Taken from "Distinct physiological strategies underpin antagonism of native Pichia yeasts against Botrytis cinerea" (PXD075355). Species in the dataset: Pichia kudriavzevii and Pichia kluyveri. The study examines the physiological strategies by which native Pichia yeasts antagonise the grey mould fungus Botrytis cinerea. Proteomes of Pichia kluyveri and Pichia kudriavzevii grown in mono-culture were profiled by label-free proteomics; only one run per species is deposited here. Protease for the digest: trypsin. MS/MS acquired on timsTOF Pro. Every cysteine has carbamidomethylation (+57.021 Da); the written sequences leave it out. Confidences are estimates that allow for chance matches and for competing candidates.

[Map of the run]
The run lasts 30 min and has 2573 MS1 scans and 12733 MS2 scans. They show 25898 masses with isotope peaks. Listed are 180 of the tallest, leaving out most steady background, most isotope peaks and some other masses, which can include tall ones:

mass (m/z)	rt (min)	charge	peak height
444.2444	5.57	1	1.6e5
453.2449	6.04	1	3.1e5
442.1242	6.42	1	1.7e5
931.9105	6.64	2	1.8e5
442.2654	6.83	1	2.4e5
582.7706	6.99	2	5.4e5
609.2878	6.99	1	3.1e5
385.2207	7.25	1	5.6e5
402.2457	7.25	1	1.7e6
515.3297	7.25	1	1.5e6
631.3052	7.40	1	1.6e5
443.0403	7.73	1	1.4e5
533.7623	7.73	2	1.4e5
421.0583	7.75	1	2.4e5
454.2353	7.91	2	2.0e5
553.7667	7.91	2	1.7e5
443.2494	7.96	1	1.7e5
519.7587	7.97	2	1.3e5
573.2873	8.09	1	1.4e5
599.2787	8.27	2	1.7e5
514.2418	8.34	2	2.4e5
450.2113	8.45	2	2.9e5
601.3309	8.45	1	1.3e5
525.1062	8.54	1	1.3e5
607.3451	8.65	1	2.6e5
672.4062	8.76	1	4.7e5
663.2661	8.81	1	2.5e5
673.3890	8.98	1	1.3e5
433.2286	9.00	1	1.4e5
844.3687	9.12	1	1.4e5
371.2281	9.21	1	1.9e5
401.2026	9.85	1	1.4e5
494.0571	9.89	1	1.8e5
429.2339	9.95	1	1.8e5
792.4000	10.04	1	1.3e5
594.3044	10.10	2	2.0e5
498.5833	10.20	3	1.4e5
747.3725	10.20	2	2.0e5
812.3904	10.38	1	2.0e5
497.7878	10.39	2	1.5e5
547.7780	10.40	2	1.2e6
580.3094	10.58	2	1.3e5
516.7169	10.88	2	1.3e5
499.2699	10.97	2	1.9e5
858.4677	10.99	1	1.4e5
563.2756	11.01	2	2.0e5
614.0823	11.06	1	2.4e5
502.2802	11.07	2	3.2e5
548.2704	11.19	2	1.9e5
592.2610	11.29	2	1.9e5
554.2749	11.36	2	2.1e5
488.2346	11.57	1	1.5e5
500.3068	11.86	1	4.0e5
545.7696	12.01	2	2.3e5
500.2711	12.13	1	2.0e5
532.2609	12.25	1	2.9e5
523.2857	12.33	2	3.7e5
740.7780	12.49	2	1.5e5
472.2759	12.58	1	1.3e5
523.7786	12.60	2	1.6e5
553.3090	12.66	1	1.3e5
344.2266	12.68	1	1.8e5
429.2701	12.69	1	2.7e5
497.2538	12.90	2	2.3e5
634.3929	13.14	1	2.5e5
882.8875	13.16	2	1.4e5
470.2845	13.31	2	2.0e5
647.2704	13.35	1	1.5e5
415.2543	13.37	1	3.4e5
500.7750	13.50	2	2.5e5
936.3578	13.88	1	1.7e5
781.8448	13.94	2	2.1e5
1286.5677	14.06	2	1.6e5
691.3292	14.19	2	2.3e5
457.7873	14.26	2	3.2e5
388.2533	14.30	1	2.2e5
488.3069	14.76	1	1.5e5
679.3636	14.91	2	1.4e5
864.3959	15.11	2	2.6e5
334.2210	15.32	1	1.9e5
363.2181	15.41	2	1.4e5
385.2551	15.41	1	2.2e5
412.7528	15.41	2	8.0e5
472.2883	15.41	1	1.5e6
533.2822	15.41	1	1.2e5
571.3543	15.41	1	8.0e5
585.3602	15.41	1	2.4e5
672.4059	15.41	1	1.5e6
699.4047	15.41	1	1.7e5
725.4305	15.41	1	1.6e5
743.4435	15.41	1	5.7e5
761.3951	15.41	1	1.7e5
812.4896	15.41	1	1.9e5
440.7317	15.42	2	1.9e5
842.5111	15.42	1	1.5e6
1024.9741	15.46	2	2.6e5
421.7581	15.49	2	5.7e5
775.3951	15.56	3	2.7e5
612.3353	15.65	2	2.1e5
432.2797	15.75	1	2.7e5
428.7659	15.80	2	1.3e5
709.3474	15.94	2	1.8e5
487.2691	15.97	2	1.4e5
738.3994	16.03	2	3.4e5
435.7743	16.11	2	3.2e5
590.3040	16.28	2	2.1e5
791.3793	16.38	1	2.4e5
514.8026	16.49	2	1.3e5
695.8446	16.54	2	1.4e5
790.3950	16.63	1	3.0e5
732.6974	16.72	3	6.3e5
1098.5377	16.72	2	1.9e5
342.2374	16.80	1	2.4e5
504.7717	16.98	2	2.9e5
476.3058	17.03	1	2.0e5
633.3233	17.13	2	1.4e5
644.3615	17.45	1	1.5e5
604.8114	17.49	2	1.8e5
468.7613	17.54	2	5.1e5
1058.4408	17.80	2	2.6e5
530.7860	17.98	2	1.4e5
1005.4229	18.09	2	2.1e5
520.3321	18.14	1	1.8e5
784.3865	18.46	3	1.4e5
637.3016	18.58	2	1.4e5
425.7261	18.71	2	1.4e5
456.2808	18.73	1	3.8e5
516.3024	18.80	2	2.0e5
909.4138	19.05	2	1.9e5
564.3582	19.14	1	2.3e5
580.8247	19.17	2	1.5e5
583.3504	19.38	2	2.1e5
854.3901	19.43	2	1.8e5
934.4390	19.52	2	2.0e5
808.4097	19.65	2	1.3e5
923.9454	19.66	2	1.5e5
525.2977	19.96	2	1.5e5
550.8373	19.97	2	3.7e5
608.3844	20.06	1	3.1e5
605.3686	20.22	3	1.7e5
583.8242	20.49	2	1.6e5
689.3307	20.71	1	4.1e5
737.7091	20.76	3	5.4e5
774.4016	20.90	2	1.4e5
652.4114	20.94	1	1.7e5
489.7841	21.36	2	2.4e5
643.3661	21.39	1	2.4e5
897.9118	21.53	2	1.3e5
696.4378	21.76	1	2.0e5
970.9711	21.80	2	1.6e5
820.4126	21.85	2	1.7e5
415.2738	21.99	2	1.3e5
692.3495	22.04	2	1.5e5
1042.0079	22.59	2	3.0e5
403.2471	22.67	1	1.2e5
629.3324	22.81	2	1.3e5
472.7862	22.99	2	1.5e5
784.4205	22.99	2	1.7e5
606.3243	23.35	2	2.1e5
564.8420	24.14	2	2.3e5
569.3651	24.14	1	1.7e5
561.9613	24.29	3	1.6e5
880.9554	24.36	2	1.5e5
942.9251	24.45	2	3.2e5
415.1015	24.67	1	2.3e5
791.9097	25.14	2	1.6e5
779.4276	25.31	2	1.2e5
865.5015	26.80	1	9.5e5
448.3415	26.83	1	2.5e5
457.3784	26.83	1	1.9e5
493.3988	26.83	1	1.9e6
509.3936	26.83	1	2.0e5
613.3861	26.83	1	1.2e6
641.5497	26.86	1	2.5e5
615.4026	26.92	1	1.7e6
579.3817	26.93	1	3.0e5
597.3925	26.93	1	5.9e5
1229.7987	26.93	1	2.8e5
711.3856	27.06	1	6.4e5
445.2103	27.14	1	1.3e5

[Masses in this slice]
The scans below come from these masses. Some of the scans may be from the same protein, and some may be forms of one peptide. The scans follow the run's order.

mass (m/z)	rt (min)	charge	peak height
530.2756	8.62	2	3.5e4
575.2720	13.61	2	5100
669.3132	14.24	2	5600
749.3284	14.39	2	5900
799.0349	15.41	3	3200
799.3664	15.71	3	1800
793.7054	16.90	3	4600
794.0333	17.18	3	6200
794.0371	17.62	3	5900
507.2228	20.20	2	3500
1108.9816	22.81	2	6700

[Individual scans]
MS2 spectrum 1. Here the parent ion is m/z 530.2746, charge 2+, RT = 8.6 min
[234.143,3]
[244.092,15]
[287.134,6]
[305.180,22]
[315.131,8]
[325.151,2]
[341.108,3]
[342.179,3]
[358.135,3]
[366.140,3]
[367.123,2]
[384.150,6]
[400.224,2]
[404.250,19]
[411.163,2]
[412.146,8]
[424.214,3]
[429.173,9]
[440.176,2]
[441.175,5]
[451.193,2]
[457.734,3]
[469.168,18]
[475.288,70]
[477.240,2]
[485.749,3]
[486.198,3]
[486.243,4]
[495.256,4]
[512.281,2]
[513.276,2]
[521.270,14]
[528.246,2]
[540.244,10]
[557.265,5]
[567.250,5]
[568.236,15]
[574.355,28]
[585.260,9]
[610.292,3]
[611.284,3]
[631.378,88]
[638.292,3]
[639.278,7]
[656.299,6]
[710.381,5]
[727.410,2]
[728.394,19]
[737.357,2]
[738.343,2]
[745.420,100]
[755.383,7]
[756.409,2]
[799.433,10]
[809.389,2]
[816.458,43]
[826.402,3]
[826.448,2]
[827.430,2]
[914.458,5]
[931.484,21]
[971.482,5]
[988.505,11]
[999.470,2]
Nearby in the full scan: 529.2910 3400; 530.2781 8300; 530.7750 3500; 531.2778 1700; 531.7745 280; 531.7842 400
Call: AGDANGVAVASK (very strong, 99%)
Fragment matches: y2 (234.143), y3 (305.180), y4 (404.250), y5 (475.288), y6 (574.355), y7 (631.378), y8 (745.420), y9 (816.458), y10 (931.484), y11 (988.505), b3 (244.092), b4 (315.131), b5 (429.173), b6 (486.198), b7 (585.260), b8 (656.299), b10 (826.402), y8-18 (727.410), y8-17 (728.394), y9-17 (799.433), y9-17^2+ (400.224), y10-17 (914.458), y10-17^2+ (457.734), y11-17 (971.482), y11-18^2+ (485.749), y11-17^2+ (486.243), b5-18 (411.163), b5-17 (412.146), b6-17 (469.168), b7-18 (567.250), b7-17 (568.236), b8-18 (638.292), b8-17 (639.278), b9-18 (737.357), b9-17 (738.343), a4 (287.134), a7 (557.265), parent-18^2+ (521.270), internal ANGV (342.179), internal GDAN (358.135)

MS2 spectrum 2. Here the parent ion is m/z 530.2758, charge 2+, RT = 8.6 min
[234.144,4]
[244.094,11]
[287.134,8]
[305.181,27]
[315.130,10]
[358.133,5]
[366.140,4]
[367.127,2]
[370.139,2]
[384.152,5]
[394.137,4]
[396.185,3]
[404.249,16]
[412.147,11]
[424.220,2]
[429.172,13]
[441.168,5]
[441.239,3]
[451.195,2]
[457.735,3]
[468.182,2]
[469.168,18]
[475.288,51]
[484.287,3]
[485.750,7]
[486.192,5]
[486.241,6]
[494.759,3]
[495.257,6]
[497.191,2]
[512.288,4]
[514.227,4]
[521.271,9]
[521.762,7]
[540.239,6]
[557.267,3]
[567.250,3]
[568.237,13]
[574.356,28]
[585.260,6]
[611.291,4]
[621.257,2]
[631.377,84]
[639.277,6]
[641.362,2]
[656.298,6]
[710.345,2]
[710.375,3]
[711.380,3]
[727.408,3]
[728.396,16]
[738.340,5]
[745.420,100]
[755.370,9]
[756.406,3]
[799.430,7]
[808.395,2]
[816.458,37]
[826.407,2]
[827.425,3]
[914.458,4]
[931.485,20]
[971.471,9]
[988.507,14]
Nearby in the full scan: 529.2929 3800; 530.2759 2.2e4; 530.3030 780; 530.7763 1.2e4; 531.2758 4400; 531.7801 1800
Same precursor as scan 1 and at about the same time. Recurring here: that scan's y4, y5, y6, y7, y8, y9, y10 and y11.
Call: AGDANGVAVASK (very strong, 99%)
Fragment matches: y2 (234.144), y3 (305.181), y4 (404.249), y5 (475.288), y6 (574.356), y7 (631.377), y8 (745.420), y9 (816.458), y10 (931.485), y11 (988.507), y11^2+ (494.759), b3 (244.094), b4 (315.130), b5 (429.172), b6 (486.192), b7 (585.260), b8 (656.298), b9 (755.370), b10 (826.407), y8-18 (727.408), y8-17 (728.396), y9-17 (799.430), y10-17 (914.458), y10-17^2+ (457.735), y11-17 (971.471), y11-18^2+ (485.750), y11-17^2+ (486.241), b5-17 (412.147), b6-18 (468.182), b6-17 (469.168), b7-18 (567.250), b7-17 (568.237), b8-17 (639.277), b9-17 (738.340), b10-18 (808.395), a4 (287.134), a7 (557.267), parent-18^2+ (521.271), parent-17^2+ (521.762)

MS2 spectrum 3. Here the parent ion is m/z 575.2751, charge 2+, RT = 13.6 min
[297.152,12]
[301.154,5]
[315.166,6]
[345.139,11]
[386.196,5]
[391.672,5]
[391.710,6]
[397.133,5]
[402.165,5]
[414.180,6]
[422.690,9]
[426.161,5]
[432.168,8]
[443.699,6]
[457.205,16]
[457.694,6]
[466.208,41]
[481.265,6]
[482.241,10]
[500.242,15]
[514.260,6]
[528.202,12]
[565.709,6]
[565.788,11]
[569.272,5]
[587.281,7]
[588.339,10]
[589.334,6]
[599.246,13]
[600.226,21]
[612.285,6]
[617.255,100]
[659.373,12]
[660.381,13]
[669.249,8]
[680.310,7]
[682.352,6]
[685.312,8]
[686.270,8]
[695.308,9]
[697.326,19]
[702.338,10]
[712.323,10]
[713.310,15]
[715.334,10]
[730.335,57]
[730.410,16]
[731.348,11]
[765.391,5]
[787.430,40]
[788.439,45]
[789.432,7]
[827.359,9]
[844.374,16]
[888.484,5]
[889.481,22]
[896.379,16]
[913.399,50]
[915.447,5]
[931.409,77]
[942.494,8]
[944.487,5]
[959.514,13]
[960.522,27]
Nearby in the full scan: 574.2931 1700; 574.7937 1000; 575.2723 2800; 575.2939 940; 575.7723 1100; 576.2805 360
Call: SEQSNAINSIS (very strong, 99%)
Fragment matches: b3 (345.139), b4 (432.168), b6 (617.255), b7 (730.335), b8 (844.374), b9 (931.409), y9-18 (915.447), b5-18 (528.202), b6-18 (599.246), b6-17 (600.226), b7-18 (712.323), b7-17 (713.310), b8-17 (827.359), b9-18 (913.399), a7 (702.338), internal INS (315.166)

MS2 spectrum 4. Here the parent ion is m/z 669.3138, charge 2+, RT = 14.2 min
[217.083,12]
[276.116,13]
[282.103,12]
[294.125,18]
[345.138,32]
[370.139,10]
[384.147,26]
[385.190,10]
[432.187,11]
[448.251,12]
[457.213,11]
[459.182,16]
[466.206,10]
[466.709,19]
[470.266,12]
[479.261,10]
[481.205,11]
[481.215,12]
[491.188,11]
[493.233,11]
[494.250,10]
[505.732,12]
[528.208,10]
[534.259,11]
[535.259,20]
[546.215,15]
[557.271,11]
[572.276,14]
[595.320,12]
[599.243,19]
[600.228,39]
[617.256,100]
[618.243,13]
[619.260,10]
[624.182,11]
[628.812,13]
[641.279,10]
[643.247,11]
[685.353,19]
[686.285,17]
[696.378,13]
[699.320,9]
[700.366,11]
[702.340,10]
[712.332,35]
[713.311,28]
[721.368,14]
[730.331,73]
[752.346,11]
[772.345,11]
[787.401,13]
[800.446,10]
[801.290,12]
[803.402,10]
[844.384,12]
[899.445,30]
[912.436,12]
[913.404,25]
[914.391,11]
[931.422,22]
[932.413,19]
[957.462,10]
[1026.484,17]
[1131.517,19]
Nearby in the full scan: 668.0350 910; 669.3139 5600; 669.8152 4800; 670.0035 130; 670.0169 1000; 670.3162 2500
Against scan 3, the neutral mass is about 188.08 Da heavier. Recurring here: scan 3's b3, b6, b7, b8 and b9.
Call: SEQSNAINSISST (very strong, 99%)
Fragment matches: y3 (294.125), y5 (494.250), y7 (721.368), b2 (217.083), b3 (345.138), b5 (546.215), b6 (617.256), b7 (730.331), b8 (844.384), b9 (931.422), b11 (1131.517), y3-18 (276.116), b5-18 (528.208), b6-18 (599.243), b6-17 (600.228), b7-18 (712.332), b7-17 (713.311), b9-18 (913.404), b9-17 (914.391), b10-18 (1026.484), a7 (702.340), internal EQSN (459.182)

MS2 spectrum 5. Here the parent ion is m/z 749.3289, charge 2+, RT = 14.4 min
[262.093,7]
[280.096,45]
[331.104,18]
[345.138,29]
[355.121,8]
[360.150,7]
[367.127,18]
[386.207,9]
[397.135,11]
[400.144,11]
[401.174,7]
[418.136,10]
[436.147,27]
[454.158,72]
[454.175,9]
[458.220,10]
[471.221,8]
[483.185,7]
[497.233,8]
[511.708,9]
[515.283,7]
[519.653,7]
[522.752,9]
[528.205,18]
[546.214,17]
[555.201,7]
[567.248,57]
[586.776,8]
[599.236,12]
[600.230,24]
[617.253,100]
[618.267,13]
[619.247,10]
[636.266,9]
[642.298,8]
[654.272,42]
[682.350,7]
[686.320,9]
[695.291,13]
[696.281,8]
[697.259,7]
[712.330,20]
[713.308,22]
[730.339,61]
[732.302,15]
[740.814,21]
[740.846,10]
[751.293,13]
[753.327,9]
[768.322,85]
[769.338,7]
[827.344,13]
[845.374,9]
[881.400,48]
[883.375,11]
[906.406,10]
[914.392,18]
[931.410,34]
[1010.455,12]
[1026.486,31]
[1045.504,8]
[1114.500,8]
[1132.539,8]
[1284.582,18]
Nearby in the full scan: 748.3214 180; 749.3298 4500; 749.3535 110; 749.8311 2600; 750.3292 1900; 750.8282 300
Relative to scan 4, this peptide measures about 160.03 Da heavier. Recurring here: that scan's b3, b5, b6, b7 and b9. Moved by the same mass: scan 4's y3 to 454.158 (y4 here), y5 to 654.272 (y6 here), y7 to 881.400 (y8 here).
Call: SEQSNAINSISSTC (very strong, 99%)
Fragment matches: y2 (280.096), y3 (367.127), y4 (454.158), y5 (567.248), y6 (654.272), y7 (768.322), y8 (881.400), b3 (345.138), b5 (546.214), b6 (617.253), b7 (730.339), b9 (931.410), y4-18 (436.147), y6-18 (636.266), y7-17 (751.293), b5-18 (528.205), b6-18 (599.236), b6-17 (600.230), b7-18 (712.330), b7-17 (713.308), b8-17 (827.344), b9-17 (914.392), b10-18 (1026.486), b11-17 (1114.500), parent-17^2+ (740.814)

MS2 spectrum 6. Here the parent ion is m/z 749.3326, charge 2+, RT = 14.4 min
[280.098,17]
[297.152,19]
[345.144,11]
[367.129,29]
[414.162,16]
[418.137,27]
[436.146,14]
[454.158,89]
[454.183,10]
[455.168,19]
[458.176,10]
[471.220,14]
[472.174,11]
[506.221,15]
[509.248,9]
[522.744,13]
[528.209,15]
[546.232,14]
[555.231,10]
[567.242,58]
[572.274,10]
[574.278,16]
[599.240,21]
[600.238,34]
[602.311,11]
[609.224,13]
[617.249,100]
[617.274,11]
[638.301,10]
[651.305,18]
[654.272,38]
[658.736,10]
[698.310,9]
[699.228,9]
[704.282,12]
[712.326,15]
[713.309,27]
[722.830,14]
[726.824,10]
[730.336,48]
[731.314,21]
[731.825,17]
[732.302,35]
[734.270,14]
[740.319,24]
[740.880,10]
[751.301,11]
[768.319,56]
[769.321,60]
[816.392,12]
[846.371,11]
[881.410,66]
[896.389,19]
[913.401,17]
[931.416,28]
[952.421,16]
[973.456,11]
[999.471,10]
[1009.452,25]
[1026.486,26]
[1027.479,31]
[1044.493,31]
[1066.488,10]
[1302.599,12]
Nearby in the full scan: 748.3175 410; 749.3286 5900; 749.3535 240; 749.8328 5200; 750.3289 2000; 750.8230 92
Same precursor as scan 5 and at about the same time. The peaks in common include scan 5's b9, y2, y3, y4, y5, y6, y7 and y8.
Call: SEQSNAINSISSTC (very strong, 99%)
Fragment matches: y2 (280.098), y3 (367.129), y4 (454.158), y5 (567.242), y6 (654.272), y7 (768.319), y8 (881.410), y10 (1066.488), b3 (345.144), b6 (617.249), b7 (730.336), b9 (931.416), b10 (1044.493), y4-18 (436.146), y7-17 (751.301), b4-18 (414.162), b5-18 (528.209), b6-18 (599.240), b7-18 (712.326), b7-17 (713.309), b9-18 (913.401), b10-18 (1026.486), b10-17 (1027.479), b13-17 (1302.599), parent-18^2+ (740.319)

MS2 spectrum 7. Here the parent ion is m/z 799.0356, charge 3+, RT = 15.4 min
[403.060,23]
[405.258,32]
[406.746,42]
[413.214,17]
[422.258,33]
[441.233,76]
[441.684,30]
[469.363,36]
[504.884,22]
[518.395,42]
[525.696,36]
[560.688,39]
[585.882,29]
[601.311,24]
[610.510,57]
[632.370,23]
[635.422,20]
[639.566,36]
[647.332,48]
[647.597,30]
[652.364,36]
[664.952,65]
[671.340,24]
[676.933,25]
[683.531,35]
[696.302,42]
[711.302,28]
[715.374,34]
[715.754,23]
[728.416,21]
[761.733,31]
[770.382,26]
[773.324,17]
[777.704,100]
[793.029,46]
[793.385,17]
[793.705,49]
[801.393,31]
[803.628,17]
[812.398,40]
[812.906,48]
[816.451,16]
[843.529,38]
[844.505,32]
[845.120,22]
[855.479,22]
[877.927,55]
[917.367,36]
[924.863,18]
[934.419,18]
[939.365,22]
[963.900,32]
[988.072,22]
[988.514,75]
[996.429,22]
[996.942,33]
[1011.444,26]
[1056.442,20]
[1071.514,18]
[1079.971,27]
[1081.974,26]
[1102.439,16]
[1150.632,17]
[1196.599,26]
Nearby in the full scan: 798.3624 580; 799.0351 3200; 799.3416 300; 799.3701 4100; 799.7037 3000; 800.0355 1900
Call: HVM[Oxidation]CVESGWPHAGDANGVAVASK (strong, 90%)
Fragment matches: y9 (816.451), y11 (988.514), y13 (1196.599), y14^2+ (647.332), y17^2+ (812.398), y21^2+ (1079.971), b9 (1102.439), b19^2+ (996.429), parent-64^3+ (777.704), parent-18^3+ (793.029), y17^2+ iso1 (812.906)

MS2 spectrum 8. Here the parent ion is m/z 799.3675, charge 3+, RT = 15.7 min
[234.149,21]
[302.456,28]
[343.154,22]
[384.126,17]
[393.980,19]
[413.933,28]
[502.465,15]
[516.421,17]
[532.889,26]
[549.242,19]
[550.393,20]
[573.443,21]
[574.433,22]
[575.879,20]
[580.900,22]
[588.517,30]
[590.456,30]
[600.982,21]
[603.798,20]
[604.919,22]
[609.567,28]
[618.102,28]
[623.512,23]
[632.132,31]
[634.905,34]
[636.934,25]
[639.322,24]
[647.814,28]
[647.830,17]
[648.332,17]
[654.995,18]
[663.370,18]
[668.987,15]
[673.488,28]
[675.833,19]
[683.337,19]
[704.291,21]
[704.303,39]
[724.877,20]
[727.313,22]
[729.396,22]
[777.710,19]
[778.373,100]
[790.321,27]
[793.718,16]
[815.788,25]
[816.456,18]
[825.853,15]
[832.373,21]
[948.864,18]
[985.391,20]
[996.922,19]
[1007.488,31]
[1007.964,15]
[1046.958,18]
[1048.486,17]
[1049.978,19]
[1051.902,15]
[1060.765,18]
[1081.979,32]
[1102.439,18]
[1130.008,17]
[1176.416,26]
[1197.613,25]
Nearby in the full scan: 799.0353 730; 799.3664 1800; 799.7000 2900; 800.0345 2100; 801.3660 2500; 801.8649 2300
Call: no peptide assigned

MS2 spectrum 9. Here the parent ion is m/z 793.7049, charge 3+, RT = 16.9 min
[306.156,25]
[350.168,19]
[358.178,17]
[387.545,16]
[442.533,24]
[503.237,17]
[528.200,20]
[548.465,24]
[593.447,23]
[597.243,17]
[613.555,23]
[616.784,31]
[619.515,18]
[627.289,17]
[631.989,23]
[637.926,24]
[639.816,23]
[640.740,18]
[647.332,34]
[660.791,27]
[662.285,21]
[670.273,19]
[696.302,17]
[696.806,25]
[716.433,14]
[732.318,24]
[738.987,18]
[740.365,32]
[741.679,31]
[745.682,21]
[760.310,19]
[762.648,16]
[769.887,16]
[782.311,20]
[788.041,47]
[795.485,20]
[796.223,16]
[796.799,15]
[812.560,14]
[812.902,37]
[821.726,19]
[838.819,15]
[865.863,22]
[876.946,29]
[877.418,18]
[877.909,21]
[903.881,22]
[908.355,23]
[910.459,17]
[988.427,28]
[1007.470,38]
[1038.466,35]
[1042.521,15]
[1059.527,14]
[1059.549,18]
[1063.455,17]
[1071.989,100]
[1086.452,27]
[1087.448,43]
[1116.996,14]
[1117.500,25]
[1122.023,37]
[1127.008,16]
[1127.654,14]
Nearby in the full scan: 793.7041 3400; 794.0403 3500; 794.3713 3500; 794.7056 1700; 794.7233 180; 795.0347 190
Relative to scan 7, this peptide measures about 15.99 Da lighter. Shared peaks include scan 7's y14^2+. Shifted by that mass, divided by the ion's charge: scan 7's b9 to 1086.452, b19^2+ to 988.427, y21^2+ to 1071.989.
Call: HVMCVESGWPHAGDANGVAVASK (strong, 90%)
Fragment matches: y12 (1059.549), y14^2+ (647.332), y15^2+ (740.365), y21^2+ (1071.989), b4 (528.200), b9 (1086.452), b11^2+ (660.791), b12^2+ (696.302), b19^2+ (988.427), b22^2+ (1116.996), y12-17 (1042.521), y21-17^2+ (1063.455), b3-18 (350.168), b16-18^2+ (865.863), parent-17^3+ (788.041), internal PHA (306.156), b12^2+ iso1 (696.806), b22^2+ iso1 (1117.500)

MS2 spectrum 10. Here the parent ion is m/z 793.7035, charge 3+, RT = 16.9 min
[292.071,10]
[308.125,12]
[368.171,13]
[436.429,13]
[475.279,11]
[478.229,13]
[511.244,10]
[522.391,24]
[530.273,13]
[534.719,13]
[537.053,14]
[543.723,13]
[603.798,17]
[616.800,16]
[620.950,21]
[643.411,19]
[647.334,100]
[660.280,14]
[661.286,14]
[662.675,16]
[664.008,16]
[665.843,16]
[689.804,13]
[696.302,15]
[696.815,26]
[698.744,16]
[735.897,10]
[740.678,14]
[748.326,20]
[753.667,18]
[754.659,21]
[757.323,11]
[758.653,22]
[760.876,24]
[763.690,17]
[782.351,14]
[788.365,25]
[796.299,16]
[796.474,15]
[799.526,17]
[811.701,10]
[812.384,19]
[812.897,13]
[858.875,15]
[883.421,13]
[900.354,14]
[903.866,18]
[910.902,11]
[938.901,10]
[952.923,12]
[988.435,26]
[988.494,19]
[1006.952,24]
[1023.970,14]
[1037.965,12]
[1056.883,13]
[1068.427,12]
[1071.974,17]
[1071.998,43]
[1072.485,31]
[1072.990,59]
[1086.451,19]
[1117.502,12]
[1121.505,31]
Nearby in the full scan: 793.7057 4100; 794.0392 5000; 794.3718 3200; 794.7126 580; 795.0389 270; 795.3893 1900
The same precursor as scan 9 and at about the same time. Shared peaks include scan 9's b9, b12^2+, b19^2+, y14^2+ and y21^2+.
Call: HVMCVESGWPHAGDANGVAVASK (very strong, 99%)
Fragment matches: y5 (475.279), y11 (988.494), y12^2+ (530.273), y14^2+ (647.334), y17^2+ (812.384), y21^2+ (1071.998), y22^2+ (1121.505), b3 (368.171), b8 (900.354), b9 (1086.451), b9^2+ (543.723), b12^2+ (696.302), b18^2+ (952.923), b19^2+ (988.435), b20^2+ (1037.965), b9-18 (1068.427), b9-18^2+ (534.719)

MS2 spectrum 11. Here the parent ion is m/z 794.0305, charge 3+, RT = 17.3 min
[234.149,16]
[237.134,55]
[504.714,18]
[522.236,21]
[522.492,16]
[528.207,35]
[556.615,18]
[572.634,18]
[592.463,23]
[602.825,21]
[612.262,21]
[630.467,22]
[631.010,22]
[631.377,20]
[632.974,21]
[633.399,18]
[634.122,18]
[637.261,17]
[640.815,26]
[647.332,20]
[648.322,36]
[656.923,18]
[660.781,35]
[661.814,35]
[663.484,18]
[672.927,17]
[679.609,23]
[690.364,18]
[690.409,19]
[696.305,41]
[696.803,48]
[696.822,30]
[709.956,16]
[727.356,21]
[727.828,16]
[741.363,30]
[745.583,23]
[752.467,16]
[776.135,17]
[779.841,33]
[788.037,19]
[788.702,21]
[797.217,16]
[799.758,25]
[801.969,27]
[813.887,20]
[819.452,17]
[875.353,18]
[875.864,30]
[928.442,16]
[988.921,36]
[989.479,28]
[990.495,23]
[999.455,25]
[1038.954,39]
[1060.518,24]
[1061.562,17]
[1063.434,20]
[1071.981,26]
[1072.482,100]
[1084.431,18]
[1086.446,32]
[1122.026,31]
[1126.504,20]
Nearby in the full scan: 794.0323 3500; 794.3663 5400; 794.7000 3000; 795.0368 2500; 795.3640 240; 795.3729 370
Against scan 9, the neutral mass is about 0.98 Da heavier. Recurring here: scan 9's b4, b9, b11^2+ and b12^2+. Shifted by that mass, divided by the ion's charge: that scan's b19^2+ to 988.921, y12 to 1060.518, y21^2+ to 1072.482.
Call: HVMCVESGWPHAGDAN[Deamidated]GVAVASK (moderate, 80%)
Fragment matches: y2 (234.149), y7 (631.377), y11 (989.479), y12 (1060.518), y21^2+ (1072.482), y22^2+ (1122.026), b2 (237.134), b4 (528.207), b9 (1086.446), b11^2+ (660.781), b12^2+ (696.305), b16^2+ (875.353), b19^2+ (988.921), parent-18^3+ (788.037), b12^2+ iso1 (696.803)

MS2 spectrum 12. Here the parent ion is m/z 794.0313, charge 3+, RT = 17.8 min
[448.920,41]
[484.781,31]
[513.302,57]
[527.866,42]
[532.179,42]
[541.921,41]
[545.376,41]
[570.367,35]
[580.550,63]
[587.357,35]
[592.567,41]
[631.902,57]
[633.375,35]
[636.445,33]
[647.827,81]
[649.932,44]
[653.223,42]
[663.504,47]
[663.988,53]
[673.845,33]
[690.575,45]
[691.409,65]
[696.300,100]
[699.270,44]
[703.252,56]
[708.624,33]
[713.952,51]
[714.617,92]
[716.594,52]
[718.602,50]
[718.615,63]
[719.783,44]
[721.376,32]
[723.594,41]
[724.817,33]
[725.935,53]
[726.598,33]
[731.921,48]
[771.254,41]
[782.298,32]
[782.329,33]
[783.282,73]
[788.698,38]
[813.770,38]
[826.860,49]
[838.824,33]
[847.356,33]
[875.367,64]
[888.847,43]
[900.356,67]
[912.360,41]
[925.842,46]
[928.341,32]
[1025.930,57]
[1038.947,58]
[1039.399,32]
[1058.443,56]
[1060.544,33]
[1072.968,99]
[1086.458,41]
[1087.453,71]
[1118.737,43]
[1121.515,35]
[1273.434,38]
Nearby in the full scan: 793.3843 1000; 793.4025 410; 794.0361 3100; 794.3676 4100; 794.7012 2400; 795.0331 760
Call: no confident match

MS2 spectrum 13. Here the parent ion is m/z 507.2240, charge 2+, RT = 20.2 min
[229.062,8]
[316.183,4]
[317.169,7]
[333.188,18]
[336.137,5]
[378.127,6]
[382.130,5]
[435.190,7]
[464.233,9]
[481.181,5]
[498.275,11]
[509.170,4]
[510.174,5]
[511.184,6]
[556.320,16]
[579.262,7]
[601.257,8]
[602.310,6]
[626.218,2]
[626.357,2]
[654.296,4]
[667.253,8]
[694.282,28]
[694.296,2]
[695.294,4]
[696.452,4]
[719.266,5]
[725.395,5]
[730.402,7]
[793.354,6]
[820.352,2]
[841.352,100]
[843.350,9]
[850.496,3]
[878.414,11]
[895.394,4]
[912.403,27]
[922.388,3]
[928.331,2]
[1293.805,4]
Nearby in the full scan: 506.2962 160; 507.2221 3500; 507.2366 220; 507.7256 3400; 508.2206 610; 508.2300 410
Call: TAFDDMWK (very strong, 99%)
Fragment matches: y2 (333.188), y3 (464.233), y4 (579.262), y5 (694.282), y6 (841.352), y7 (912.403), b4 (435.190), internal FDD (378.127), internal FDDM (509.170)

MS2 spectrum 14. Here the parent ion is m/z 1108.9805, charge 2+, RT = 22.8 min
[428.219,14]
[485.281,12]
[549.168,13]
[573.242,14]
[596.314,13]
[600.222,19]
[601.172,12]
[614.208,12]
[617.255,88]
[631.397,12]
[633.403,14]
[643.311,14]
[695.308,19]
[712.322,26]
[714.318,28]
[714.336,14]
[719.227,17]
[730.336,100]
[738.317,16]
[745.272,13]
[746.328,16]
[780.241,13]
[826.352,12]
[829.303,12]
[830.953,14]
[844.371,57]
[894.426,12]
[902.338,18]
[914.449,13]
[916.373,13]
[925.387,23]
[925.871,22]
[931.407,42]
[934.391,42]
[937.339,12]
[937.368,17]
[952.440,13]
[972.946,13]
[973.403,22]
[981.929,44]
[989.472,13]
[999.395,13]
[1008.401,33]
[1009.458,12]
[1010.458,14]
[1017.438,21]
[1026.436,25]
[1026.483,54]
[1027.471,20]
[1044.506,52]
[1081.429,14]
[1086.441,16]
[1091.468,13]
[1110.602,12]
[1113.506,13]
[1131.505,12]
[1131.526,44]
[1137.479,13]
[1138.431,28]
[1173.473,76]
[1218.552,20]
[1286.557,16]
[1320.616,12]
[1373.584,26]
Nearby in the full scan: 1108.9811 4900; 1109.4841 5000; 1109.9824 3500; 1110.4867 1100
Compared with scan 6, this peptide measures about 719.30 Da heavier. The peaks in common include scan 6's b6, b7, b9 and b10. Moved by the same mass: that scan's y2 to 999.395 (y9 here), y3 to 1086.441 (y10 here), y4 to 1173.473 (y11 here), y5 to 1286.557 (y12 here), y6 to 1373.584 (y13 here).
Call: SEQSNAINSISSTCGDDTIAF (strong, 90%)
Fragment matches: y7 (738.317), y9 (999.395), y10 (1086.441), y11 (1173.473), y12 (1286.557), y13 (1373.584), b6 (617.255), b7 (730.336), b8 (844.371), b9 (931.407), b10 (1044.506), b11 (1131.526), b12 (1218.552), b6-17 (600.222), b7-18 (712.322), b10-18 (1026.483), b10-17 (1027.471), b11-18 (1113.506)

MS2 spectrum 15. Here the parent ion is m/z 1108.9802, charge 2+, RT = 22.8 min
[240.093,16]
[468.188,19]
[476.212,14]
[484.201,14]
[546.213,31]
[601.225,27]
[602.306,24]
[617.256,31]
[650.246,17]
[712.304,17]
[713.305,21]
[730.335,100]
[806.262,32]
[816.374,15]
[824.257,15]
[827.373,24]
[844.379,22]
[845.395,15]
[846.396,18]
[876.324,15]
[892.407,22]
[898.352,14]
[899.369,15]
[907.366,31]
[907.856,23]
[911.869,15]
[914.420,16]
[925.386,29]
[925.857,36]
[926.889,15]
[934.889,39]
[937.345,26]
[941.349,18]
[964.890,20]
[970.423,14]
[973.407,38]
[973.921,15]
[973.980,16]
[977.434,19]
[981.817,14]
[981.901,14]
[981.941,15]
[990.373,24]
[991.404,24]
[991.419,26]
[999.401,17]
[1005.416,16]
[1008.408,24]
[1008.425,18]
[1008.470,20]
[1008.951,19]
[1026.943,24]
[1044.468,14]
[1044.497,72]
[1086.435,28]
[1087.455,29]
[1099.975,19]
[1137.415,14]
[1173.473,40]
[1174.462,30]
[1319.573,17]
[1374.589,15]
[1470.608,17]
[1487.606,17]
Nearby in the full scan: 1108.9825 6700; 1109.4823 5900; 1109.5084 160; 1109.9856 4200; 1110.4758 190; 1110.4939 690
The same precursor as scan 14 and at about the same time. The peaks in common include scan 14's b6, b7, b8, b10, y9, y10 and y11.
Call: SEQSNAINSISSTCGDDTIAF (strong, 90%)
Fragment matches: y8 (898.352), y9 (999.401), y10 (1086.435), y11 (1173.473), y14 (1487.606), b5 (546.213), b6 (617.256), b7 (730.335), b8 (844.379), b10 (1044.497), y14-17 (1470.608), b7-17 (713.305), parent-18^2+ (1099.975)

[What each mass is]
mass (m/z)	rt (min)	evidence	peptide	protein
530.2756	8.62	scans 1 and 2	AGDANGVAVASK	Family 17 glucosidase (A0AAV5R9C2)
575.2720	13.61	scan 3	SEQSNAINSIS	Family 17 glucosidase (A0AAV5R9C2)
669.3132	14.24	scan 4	SEQSNAINSISST	Family 17 glucosidase (A0AAV5R9C2)
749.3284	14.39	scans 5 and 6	SEQSNAINSISSTC	Family 17 glucosidase (A0AAV5R9C2)
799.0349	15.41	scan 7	HVM[Oxidation]CVESGWPHAGDANGVAVASK	Family 17 glucosidase (A0AAV5R9C2)
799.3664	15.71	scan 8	unknown	-
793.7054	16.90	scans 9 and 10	HVMCVESGWPHAGDANGVAVASK	Family 17 glucosidase (A0AAV5R9C2)
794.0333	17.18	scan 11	HVMCVESGWPHAGDAN[Deamidated]GVAVASK (uncertain)	Family 17 glucosidase (A0AAV5R9C2), if the peptide is right
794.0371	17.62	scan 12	unknown	-
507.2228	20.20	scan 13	TAFDDMWK	Family 17 glucosidase (A0AAV5R9C2)
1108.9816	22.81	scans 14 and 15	SEQSNAINSISSTCGDDTIAF	Family 17 glucosidase (A0AAV5R9C2)

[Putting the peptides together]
- Scans 1, 2, 3, 4, 5, 6, 7, 9, 10, 13, 14 and 15: 7 peptides of Family 17 glucosidase (DAPK24_045580, A0AAV5R9C2). These scans cover residues 297-348 of its 362 residues. Scan 11 may belong here too.